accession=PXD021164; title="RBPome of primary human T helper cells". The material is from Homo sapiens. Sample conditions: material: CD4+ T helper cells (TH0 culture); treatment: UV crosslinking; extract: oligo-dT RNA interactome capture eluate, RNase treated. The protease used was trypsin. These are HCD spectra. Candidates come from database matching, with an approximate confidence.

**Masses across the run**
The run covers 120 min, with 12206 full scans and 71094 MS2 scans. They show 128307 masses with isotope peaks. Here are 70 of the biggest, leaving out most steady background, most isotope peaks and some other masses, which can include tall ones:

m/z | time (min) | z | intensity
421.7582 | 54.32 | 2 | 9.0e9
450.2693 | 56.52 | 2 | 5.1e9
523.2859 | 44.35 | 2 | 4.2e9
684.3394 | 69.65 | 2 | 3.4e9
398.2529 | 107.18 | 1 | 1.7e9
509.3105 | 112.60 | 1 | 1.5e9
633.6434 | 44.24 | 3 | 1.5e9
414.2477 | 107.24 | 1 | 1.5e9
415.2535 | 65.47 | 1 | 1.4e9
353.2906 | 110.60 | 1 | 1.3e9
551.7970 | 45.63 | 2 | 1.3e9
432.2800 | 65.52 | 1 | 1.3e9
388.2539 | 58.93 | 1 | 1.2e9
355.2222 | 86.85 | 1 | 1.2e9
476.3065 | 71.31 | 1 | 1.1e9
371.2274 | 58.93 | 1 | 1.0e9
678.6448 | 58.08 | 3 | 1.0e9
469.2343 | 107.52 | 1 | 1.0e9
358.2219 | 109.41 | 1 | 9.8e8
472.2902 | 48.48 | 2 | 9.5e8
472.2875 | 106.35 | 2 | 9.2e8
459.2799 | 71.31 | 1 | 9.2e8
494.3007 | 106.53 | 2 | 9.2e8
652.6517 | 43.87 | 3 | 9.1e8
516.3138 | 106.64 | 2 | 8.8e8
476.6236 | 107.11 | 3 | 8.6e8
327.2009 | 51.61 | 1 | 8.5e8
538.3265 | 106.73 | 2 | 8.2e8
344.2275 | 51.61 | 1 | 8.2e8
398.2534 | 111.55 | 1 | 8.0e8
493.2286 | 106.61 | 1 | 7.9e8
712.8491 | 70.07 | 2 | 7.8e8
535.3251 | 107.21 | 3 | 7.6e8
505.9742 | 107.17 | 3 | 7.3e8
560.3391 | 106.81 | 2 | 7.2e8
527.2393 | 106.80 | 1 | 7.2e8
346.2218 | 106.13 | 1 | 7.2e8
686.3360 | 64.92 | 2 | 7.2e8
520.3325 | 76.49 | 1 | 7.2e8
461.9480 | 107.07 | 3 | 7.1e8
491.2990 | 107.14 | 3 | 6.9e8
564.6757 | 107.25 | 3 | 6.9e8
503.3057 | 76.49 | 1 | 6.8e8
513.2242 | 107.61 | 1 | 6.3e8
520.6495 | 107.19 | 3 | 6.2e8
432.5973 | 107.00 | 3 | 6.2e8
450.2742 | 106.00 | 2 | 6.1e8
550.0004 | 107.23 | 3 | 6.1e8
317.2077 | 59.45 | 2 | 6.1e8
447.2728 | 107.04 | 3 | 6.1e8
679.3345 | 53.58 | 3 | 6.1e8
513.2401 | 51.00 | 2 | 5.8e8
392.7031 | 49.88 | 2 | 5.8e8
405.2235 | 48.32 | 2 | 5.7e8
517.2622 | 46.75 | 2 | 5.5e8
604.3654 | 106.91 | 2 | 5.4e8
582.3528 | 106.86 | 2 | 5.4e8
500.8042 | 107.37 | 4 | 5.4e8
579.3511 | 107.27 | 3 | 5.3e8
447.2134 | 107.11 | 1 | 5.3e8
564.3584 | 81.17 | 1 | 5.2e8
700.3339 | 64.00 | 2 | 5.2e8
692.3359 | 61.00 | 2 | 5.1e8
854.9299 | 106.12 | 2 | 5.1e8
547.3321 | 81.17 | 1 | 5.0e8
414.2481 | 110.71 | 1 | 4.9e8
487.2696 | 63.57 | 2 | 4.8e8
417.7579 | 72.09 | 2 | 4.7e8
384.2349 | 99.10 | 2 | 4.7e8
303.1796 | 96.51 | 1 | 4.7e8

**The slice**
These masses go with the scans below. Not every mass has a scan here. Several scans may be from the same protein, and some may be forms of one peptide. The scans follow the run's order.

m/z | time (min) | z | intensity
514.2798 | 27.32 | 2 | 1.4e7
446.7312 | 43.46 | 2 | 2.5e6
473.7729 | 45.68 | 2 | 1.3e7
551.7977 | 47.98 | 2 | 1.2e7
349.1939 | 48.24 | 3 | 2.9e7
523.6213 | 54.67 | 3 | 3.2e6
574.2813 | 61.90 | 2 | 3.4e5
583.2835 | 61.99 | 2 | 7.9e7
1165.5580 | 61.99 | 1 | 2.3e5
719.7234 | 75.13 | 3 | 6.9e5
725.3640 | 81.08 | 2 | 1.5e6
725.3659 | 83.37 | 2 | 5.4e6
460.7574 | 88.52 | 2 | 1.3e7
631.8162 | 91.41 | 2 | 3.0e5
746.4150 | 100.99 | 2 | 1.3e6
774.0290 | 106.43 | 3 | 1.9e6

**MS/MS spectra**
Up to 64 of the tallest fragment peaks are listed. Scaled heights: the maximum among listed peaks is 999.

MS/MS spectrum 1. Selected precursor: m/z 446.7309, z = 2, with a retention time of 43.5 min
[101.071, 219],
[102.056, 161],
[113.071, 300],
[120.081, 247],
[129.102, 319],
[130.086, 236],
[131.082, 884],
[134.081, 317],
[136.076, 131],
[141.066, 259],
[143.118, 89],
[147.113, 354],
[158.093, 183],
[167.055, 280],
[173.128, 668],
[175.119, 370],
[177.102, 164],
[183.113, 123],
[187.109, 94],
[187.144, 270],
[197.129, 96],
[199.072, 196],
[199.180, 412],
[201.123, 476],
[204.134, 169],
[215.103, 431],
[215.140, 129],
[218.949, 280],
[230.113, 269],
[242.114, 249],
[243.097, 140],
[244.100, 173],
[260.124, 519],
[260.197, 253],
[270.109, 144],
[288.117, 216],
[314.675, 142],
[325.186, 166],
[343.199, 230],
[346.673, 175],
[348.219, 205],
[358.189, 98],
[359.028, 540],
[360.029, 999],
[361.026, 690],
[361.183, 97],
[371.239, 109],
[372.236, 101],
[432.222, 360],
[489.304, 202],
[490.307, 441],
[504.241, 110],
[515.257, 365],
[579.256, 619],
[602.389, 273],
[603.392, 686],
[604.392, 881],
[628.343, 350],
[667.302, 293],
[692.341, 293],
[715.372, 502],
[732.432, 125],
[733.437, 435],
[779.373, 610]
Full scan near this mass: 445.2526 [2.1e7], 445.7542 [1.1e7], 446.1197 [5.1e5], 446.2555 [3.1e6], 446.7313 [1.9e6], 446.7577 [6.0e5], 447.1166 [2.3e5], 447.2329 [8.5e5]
Peptide call: ISIM[Oxidation]AE[Carbamidomethyl]R 0.90
Protein: Leucine-rich PPR motif-containing protein, mitochondrial (LRPPRC, P42704)
Labelled peaks:
a2: 173.128
y4: 579.256
y6: 779.373
y6-64: 715.372
b2: 201.123
y1: 175.119
y4-64: 515.257
y3: 432.222
y5-64: 628.343
y5: 692.341
y1-17: 158.093
y5^2: 346.673
y5-64^2: 314.675
b2-18: 183.113
y2: 361.183

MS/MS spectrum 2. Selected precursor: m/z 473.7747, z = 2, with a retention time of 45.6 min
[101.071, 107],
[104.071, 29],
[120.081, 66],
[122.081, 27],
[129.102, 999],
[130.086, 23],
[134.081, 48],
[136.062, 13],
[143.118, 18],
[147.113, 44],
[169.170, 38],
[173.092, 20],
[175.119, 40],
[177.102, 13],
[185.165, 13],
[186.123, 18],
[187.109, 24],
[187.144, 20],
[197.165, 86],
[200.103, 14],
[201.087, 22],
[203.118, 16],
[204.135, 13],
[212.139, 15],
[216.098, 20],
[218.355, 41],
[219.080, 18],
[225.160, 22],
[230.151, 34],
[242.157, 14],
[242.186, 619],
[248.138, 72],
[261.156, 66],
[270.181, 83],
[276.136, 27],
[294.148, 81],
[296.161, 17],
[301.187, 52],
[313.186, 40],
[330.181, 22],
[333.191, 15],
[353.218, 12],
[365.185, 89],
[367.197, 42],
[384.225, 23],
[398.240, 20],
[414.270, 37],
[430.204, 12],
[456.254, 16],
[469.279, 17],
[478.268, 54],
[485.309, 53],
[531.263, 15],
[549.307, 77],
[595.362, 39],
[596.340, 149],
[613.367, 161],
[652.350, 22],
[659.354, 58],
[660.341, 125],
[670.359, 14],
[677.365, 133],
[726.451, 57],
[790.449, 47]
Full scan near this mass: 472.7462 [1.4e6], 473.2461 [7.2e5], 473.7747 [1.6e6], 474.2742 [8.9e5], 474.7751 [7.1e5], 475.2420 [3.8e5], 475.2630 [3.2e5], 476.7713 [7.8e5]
Peptide call: [Carbamidomethyl]-VIQALAM[Oxidation]K 0.85
Protein: Leucine-rich PPR motif-containing protein, mitochondrial (LRPPRC, P42704)
Labelled peaks:
a1: 129.102
a2: 242.186
y6-64: 613.367
y6: 677.365
y6-17: 660.341
imm. Q: 101.071
y3: 365.185
b2: 270.181
y2: 294.148
y5: 549.307
y7-64: 726.451
y4: 478.268
y5-64: 485.309
y3-64: 301.187
y7: 790.449
y1: 147.113
internal IQA: 313.186
y4-64: 414.270
y2-64: 230.151
y2-18: 276.136
internal QALA: 384.225
y1-17: 130.086
b3: 398.240
internal AM[Oxidation]: 219.080
b4: 469.279
internal QA: 200.103

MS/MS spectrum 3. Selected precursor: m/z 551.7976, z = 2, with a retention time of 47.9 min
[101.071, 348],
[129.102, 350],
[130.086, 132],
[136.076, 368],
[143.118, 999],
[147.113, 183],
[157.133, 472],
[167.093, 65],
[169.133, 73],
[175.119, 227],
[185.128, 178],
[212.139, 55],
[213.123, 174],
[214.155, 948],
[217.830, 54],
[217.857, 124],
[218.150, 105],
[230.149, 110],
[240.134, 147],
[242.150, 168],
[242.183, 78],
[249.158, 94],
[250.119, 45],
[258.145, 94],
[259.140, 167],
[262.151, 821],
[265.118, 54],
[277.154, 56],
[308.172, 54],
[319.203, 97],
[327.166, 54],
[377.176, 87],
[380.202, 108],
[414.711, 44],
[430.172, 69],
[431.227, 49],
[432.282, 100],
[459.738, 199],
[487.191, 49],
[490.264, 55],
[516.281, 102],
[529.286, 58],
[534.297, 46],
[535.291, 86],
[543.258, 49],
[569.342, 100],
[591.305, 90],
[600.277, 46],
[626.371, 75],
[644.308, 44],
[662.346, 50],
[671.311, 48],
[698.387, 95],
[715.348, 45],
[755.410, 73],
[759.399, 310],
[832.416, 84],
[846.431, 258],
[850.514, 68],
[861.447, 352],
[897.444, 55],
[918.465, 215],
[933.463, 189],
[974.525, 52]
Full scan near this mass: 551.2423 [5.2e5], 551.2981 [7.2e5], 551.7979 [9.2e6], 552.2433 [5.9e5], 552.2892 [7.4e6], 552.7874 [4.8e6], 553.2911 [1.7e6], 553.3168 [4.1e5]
Peptide call: ALYE[Carbamidomethyl]HLTAK 0.25 / [Carbamidomethyl]-ALYEHLTAK 0.25 / ALYEH[Carbamidomethyl]LTAK 0.20
Localization is not certain.
Protein: Leucine-rich PPR motif-containing protein, mitochondrial (LRPPRC, P42704), if the peptide is right
Labelled peaks, taking the likeliest candidate:
a2: 157.133
imm. Y: 136.076
y1-18: 129.102
y7: 918.465
y7^2: 459.738
y1: 147.113
b2: 185.128
y1-17: 130.086
y2: 218.150
y8^2: 516.281
y4: 432.282
y5: 569.342
y6: 755.410
internal YE[Carbamidomethyl]H: 487.191
b5: 671.311
internal LYE[Carbamidomethyl]H: 600.277

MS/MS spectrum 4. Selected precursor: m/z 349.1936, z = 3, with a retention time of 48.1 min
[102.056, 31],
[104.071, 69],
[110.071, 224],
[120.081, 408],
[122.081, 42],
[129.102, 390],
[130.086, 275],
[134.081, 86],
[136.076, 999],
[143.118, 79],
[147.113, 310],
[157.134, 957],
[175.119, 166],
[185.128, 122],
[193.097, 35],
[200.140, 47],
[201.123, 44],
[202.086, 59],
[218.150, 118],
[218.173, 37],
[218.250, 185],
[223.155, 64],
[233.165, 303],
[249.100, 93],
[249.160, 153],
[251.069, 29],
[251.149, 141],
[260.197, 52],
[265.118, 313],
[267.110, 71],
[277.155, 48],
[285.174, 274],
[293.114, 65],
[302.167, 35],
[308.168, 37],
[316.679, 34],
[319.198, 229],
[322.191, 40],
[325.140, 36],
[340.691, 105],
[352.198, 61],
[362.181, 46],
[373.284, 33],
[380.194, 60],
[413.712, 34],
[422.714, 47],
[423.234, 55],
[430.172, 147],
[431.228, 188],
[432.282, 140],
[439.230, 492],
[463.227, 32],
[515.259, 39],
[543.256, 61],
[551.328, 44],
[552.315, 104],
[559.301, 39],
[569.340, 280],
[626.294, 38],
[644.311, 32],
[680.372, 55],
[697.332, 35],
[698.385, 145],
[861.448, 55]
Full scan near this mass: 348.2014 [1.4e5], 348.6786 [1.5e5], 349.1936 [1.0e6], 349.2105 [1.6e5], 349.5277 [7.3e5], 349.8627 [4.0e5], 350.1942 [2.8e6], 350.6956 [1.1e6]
Peptide call: ALYEHLTAK 0.99
Protein: Leucine-rich PPR motif-containing protein, mitochondrial (LRPPRC, P42704)
Labelled peaks:
imm. Y: 136.076
a2: 157.134
y1-18: 129.102
internal YE-28: 265.118
y1: 147.113
y5: 569.340
y1-17: 130.086
y5^2: 285.174
y3: 319.198
imm. H: 110.071
y7^2: 431.228
internal LY-28: 249.160
internal YEH: 430.172
y6: 698.385
internal HL: 251.149
y4: 432.282
b2: 185.128
y2: 218.150
y6-18^2: 340.691
y5-17: 552.315
internal EH-18: 249.100
internal EH: 267.110
internal YE: 293.114
internal HL-28: 223.155
internal LYEH: 543.256
internal HLT: 352.198
internal EHL: 380.194
y6-18: 680.372
y7: 861.448
internal HLTA: 423.234
internal LY: 277.155
y2-18: 200.140
y7-17^2: 422.714
internal EHL-18: 362.181
y2-17: 201.123
y5-18: 551.328
y3-17: 302.167
imm. E: 102.056

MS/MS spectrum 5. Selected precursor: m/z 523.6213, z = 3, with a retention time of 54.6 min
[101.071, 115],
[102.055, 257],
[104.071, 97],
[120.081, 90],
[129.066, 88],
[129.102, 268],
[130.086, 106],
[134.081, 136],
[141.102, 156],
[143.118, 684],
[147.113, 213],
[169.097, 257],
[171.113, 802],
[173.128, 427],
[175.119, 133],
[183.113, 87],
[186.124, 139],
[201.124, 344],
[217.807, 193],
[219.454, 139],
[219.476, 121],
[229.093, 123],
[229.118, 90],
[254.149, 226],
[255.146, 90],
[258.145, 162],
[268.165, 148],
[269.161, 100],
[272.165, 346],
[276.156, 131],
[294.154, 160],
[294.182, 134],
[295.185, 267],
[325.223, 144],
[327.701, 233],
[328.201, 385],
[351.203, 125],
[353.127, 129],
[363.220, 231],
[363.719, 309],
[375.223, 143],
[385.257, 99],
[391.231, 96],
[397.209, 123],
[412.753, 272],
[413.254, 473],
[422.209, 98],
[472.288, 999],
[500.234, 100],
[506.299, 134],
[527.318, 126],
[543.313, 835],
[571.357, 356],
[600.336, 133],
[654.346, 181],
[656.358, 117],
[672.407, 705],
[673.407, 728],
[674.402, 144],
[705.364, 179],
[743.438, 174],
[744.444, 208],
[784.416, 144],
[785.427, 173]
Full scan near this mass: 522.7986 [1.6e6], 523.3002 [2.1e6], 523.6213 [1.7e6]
Peptide call: [Carbamidomethyl]-KVIEEQLEPAVEK 0.80 / K[Carbamidomethyl]VIEEQLEPAVEK 0.10
Localization is not certain.
Protein: Leucine-rich PPR motif-containing protein, mitochondrial (LRPPRC, P42704)
Labelled peaks, taking the likeliest candidate:
y5: 543.313
y5^2: 272.165
y1-18: 129.102
imm. E: 102.055
y1: 147.113
y6-18: 654.346
y7: 785.427
y2-18: 258.145
b2-17: 268.165
b6: 784.416
y3: 375.223
b1: 186.124
y2: 276.156
b4: 527.318
b5: 656.358
imm. Q: 101.071
y1-17: 130.086

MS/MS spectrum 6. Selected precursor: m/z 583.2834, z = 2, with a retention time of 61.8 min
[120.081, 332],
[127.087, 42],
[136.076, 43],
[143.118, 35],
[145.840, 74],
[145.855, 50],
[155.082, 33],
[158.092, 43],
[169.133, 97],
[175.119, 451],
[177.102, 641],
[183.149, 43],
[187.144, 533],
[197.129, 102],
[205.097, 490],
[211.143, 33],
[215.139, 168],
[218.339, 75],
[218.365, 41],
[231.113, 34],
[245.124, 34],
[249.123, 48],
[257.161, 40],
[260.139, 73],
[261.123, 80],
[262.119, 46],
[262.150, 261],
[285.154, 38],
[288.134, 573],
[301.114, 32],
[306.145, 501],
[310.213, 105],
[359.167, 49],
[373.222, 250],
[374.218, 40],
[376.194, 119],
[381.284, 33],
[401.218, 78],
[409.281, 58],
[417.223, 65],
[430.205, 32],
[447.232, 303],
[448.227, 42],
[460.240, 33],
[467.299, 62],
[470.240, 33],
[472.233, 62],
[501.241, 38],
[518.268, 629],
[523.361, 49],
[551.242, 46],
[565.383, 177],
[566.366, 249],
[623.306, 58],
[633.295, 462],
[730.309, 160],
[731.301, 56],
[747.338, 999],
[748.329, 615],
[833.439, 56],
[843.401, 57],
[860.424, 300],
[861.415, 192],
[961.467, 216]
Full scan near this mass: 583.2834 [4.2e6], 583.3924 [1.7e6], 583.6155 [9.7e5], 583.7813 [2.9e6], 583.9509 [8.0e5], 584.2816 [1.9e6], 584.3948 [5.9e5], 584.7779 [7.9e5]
Peptide call: GFTLNDAANSR 0.99
Protein: Leucine-rich PPR motif-containing protein, mitochondrial (LRPPRC, P42704)
Labelled peaks:
y7: 747.338
a2: 177.102
y5: 518.268
b3-18: 288.134
internal TL-28: 187.144
b3: 306.145
b2: 205.097
y6: 633.295
y1: 175.119
imm. F: 120.081
y4: 447.232
y8: 860.424
y2: 262.150
y9: 961.467
internal TL: 215.139
y7-17: 730.309
y3: 376.194
internal TL-18: 197.129
b4-18: 401.218
y9-18^2: 472.233
y8-17: 843.401
y3-17: 359.167
internal FT: 249.123
y1-17: 158.092
y5-17: 501.241
y2-17: 245.124
internal FT-18: 231.113
internal NDA: 301.114
y4-17: 430.205

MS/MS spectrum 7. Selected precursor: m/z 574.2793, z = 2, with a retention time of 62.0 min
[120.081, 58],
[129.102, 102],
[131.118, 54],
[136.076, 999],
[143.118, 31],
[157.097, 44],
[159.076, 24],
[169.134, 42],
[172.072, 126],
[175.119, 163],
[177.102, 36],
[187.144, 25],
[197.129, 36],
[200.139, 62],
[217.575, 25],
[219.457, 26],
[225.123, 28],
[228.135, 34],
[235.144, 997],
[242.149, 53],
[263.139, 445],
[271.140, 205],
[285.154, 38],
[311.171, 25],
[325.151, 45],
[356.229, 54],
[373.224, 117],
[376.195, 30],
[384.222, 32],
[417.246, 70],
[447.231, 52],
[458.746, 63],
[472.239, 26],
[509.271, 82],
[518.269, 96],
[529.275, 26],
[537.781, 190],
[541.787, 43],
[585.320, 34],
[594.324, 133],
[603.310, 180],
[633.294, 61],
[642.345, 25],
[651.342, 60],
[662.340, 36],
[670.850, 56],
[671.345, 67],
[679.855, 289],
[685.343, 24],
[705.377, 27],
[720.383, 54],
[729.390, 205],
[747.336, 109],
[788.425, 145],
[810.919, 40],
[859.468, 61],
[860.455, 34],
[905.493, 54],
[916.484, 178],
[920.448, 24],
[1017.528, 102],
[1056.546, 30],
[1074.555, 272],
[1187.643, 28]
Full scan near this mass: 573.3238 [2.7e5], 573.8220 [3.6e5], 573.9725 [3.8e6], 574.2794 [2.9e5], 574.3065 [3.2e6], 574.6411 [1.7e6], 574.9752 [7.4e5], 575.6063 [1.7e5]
Peptide call: GFT[Dehydrated]LNDAANSR 0.40
Protein: Leucine-rich PPR motif-containing protein, mitochondrial (LRPPRC, P42704), if the peptide is right
Labelled peaks:
y1: 175.119
y7: 747.336
y5: 518.269
y6: 633.294
imm. F: 120.081
y4: 447.231
a2: 177.102
y3: 376.195
y9^2: 472.239

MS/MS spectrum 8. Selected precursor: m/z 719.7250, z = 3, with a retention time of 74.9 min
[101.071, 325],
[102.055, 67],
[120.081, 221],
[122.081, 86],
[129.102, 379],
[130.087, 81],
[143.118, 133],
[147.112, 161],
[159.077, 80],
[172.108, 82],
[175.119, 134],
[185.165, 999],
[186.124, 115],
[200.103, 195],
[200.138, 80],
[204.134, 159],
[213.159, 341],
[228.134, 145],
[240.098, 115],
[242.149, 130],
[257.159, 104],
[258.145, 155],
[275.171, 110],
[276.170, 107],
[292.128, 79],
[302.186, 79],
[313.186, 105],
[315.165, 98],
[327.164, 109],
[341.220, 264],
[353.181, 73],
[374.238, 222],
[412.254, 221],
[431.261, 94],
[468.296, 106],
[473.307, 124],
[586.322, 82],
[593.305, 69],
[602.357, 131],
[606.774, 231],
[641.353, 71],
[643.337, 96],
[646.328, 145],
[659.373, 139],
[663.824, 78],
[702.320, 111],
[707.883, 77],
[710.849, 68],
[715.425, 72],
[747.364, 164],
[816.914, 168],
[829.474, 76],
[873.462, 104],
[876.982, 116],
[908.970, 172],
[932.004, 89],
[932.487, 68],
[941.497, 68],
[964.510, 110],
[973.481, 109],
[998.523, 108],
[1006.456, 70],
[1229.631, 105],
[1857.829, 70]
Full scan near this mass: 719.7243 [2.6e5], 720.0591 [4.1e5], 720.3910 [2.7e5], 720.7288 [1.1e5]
Peptide call: VIQALAM[Oxidation]KGD[Carbamidomethyl]VENIEVVQK 0.30 / VIQALAM[Oxidation]K[Carbamidomethyl]GDVENIEVVQK 0.20 / VIQALAM[Oxidation]KGDVE[Carbamidomethyl]NIEVVQK 0.20
Localization is not certain.
Protein: Leucine-rich PPR motif-containing protein, mitochondrial (LRPPRC, P42704), if the peptide is right
Labelled peaks, taking the likeliest candidate:
a2: 185.165
y1-18: 129.102
b2: 213.159
imm. Q: 101.071
b3: 341.220
y3: 374.238
b4: 412.254
internal QA: 200.103
y16^2: 908.970
y14^2: 816.914
y1: 147.112
y2-17: 258.145
internal NI: 228.134
y5: 602.357
internal IQ: 242.149
y4: 473.307
internal KG: 186.124
y2: 275.171
internal IQA: 313.186
y10: 1229.631
y2-18: 257.159
y15^2: 873.462
internal QA-28: 172.108
y1-17: 130.087
internal NI-28: 200.138
y12^2: 707.883
y7: 829.474
y6: 715.425
y8-17: 941.497
imm. E: 102.055

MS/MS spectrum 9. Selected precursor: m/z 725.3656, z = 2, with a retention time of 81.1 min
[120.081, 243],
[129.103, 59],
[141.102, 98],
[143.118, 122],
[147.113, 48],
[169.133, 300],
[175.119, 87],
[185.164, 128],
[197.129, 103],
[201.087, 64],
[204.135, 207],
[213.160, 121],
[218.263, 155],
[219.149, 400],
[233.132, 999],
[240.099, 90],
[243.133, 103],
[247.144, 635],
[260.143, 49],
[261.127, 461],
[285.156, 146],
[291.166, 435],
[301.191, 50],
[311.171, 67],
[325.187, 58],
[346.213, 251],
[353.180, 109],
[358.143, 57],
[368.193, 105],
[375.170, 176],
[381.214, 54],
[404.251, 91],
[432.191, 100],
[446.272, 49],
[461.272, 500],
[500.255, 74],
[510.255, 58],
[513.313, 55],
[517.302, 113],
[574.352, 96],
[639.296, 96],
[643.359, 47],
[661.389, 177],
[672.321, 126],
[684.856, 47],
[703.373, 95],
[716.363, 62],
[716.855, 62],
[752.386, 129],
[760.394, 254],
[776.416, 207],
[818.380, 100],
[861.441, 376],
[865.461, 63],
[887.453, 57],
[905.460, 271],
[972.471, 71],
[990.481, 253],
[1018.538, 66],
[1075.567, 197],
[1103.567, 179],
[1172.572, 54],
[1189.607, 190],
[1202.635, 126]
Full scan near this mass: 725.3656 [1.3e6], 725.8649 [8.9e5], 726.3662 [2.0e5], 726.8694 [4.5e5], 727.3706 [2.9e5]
Peptide call: none found

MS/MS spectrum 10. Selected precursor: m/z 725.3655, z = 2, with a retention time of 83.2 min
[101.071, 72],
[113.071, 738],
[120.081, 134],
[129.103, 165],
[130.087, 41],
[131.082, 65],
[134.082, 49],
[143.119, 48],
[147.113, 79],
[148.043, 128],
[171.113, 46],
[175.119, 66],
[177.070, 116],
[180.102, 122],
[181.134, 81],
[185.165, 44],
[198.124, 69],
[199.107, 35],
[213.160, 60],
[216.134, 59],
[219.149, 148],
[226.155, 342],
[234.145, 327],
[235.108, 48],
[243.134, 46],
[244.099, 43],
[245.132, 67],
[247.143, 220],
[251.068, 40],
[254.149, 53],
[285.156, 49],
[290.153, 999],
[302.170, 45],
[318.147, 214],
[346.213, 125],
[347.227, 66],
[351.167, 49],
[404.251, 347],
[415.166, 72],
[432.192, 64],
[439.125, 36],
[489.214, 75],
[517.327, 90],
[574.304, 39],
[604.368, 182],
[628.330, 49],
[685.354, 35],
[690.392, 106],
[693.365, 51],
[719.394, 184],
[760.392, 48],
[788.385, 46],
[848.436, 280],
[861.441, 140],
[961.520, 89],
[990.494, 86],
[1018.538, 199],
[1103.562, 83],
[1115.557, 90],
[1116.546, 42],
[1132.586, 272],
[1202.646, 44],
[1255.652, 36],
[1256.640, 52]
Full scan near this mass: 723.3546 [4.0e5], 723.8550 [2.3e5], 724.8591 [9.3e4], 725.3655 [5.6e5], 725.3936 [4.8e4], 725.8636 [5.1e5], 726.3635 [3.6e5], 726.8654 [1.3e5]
Peptide call: [Carbamidomethyl]-M[Oxidation]LNGLEDSIGLSK 0.55
Protein: Leucine-rich PPR motif-containing protein, mitochondrial (LRPPRC, P42704), if the peptide is right
Labelled peaks:
a2: 290.153
y4: 404.251
y2: 234.145
y8: 848.436
y11: 1132.586
b2: 318.147
y10: 1018.538
y7: 719.394
y6: 604.368
y1-18: 129.103
a1: 177.070
y11-17: 1115.557
y9: 961.520
y1: 147.113
b4: 489.214
b3-17: 415.166
y3: 347.227
b3: 432.192
y2-18: 216.134
b2-64: 254.149
precursor-64^2: 693.365
internal LNG: 285.156
internal GL-28: 143.119
internal LE: 243.134
internal GL: 171.113
y1-17: 130.087

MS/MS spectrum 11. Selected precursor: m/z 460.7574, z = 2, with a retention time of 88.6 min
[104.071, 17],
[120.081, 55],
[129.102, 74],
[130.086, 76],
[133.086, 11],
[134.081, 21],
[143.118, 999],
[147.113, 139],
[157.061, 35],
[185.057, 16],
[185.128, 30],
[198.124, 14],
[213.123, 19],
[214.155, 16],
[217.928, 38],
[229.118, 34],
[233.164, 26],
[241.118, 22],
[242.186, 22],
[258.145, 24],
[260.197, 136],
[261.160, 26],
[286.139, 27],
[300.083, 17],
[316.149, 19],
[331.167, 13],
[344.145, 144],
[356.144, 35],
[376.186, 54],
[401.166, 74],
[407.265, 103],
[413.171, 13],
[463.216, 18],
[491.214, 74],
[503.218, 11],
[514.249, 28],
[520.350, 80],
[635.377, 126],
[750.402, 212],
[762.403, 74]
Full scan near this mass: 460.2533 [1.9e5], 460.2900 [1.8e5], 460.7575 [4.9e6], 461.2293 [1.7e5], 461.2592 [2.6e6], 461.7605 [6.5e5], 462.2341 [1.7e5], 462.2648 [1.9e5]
Peptide call: [Carbamidomethyl]-LDDLFLK 0.90
Protein: Leucine-rich PPR motif-containing protein, mitochondrial (LRPPRC, P42704)
Labelled peaks:
a1: 143.118
y6: 750.402
internal DDL: 344.145
y1: 147.113
y2: 260.197
y5: 635.377
y3: 407.265
y4: 520.350
y1-17: 130.086
internal DDLF: 491.214
y1-18: 129.102
b3: 401.166
imm. F: 120.081
internal DLF: 376.186
internal DL: 229.118
b4: 514.249
b2: 286.139
internal LF: 261.160
internal LF-28: 233.164
a2: 258.145
y2-18: 242.186

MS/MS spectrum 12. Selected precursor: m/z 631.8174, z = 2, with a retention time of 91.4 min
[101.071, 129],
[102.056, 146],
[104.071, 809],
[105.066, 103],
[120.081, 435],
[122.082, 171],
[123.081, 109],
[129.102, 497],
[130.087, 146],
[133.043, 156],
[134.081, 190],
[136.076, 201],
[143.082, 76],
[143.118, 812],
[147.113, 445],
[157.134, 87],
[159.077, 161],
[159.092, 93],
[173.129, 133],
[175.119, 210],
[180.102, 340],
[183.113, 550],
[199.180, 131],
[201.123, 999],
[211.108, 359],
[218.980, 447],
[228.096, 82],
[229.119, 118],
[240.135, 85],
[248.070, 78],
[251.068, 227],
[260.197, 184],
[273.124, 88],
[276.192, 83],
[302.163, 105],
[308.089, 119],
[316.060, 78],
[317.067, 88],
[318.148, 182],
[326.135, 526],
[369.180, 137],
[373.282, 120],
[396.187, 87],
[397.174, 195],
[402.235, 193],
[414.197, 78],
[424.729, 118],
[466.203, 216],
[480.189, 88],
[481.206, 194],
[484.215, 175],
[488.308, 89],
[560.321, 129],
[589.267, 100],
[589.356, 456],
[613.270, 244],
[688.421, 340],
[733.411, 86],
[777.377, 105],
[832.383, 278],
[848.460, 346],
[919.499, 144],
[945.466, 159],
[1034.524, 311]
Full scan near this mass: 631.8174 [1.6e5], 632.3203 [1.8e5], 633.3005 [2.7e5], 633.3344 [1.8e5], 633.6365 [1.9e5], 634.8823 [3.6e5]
Peptide call: EVDAC[Carbamidomethyl]VTDLLK 0.99
Protein: Selenocysteine insertion sequence-binding protein 2 (SECISBP2, Q96T21)
Labelled peaks:
a2: 201.123
b3-18: 326.135
y1-18: 129.102
y5: 589.356
y1: 147.113
b2-18: 211.108
y7: 848.460
y6: 688.421
y9: 1034.524
b4-18: 397.174
y2: 260.197
imm. C(cam): 133.043
a1: 102.056
y1-17: 130.087
y8: 919.499
y3: 373.282
b2: 229.119
y7^2: 424.729
y4: 488.308

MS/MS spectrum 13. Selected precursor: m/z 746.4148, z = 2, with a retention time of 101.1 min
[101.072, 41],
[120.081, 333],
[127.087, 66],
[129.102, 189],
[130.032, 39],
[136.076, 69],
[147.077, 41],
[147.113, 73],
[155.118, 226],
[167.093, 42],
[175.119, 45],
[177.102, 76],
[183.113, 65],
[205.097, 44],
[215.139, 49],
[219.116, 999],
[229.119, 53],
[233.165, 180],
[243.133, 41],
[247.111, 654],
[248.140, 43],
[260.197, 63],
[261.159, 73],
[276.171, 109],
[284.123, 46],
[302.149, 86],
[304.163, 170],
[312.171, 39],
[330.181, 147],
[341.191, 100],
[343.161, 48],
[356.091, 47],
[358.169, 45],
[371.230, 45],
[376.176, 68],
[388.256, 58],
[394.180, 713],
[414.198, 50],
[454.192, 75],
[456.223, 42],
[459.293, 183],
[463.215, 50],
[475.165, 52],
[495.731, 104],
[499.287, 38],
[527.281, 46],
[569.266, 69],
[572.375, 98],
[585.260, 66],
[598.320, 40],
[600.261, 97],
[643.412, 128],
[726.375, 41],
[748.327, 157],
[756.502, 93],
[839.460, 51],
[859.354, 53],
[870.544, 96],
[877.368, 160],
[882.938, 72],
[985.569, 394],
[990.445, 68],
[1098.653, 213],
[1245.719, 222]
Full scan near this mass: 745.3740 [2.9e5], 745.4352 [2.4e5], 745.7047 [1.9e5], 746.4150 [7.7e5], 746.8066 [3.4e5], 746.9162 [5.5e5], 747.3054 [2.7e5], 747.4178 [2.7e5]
Peptide call: M[Oxidation]VFIN[Deamidated]NIALAQIK 0.90 / M[Oxidation]VFINN[Deamidated]IALAQIK 0.05
Localization is not certain.
Protein: Leucine-rich PPR motif-containing protein, mitochondrial (LRPPRC, P42704)
Labelled peaks, taking the likeliest candidate:
a2: 219.116
b3: 394.180
b2: 247.111
y9: 985.569
imm. F: 120.081
y11: 1245.719
y10: 1098.653
y1-18: 129.102
y4: 459.293
internal FI-28: 233.165
b3-64: 330.181
y6: 643.412
y5: 572.375
y8: 870.544
y7: 756.502
y1: 147.113
internal FI: 261.159
b2-64: 183.113
y2: 260.197
y3: 388.256
internal IN[Deamidated]: 229.119
internal N[Deamidated]NIA: 414.198
internal IN[Deamidated]N: 343.161
y3-17: 371.230
imm. Q: 101.072

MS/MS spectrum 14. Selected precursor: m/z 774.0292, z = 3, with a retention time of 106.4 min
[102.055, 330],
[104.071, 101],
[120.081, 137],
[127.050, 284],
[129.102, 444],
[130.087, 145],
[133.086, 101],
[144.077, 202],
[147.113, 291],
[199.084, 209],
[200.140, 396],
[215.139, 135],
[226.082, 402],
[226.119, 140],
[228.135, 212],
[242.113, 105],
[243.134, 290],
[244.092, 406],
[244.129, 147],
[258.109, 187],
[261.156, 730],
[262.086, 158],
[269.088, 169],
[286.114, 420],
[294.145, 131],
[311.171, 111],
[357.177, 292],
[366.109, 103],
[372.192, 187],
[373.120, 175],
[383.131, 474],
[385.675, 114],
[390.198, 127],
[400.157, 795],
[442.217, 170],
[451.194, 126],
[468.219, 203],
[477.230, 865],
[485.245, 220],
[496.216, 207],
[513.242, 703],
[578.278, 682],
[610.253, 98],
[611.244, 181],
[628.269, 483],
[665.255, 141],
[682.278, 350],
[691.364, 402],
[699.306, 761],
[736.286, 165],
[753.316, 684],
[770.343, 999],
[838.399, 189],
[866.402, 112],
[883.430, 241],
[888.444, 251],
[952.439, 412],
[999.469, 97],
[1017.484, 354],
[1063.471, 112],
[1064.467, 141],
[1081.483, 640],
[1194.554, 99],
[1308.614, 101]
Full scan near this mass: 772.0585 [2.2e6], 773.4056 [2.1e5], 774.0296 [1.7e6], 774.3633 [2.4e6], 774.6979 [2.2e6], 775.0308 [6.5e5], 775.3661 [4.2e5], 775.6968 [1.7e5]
Peptide call: unknown

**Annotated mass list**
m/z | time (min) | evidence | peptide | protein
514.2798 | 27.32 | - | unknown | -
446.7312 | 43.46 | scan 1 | ISIM[Oxidation]AE[Carbamidomethyl]R | LRPPRC
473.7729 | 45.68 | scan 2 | [Carbamidomethyl]-VIQALAM[Oxidation]K | LRPPRC
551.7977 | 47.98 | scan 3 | ALYE[Carbamidomethyl]HLTAK (only a guess) | LRPPRC, if the peptide is right
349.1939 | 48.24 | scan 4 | ALYEHLTAK | LRPPRC
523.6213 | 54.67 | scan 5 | [Carbamidomethyl]-KVIEEQLEPAVEK (site uncertain) | LRPPRC
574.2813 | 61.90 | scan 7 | GFT[Dehydrated]LNDAANSR (only a guess) | LRPPRC, if the peptide is right
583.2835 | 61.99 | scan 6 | GFTLNDAANSR | LRPPRC
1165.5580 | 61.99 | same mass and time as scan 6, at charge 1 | GFTLNDAANSR | LRPPRC
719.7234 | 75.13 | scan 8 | VIQALAM[Oxidation]KGD[Carbamidomethyl]VENIEVVQK (only a guess) | LRPPRC, if the peptide is right
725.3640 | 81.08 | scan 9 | unknown | -
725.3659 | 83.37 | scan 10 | [Carbamidomethyl]-M[Oxidation]LNGLEDSIGLSK (uncertain) | LRPPRC, if the peptide is right
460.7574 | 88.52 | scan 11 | [Carbamidomethyl]-LDDLFLK | LRPPRC
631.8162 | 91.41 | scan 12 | EVDAC[Carbamidomethyl]VTDLLK | SECISBP2
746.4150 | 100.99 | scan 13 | M[Oxidation]VFIN[Deamidated]NIALAQIK (site uncertain) | LRPPRC
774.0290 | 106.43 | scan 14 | unknown | -

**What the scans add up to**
- Scans 1, 2, 4, 5, 6, 11 and 13: 7 peptides of Leucine-rich PPR motif-containing protein, mitochondrial (LRPPRC, P42704). These scans cover residues 1099-1109, 1145-1152, 1177-1189, 1224-1243, 1339-1347 and 1351-1357 of its 1394 residues. Scans 3, 7, 8 and 10 may belong here too.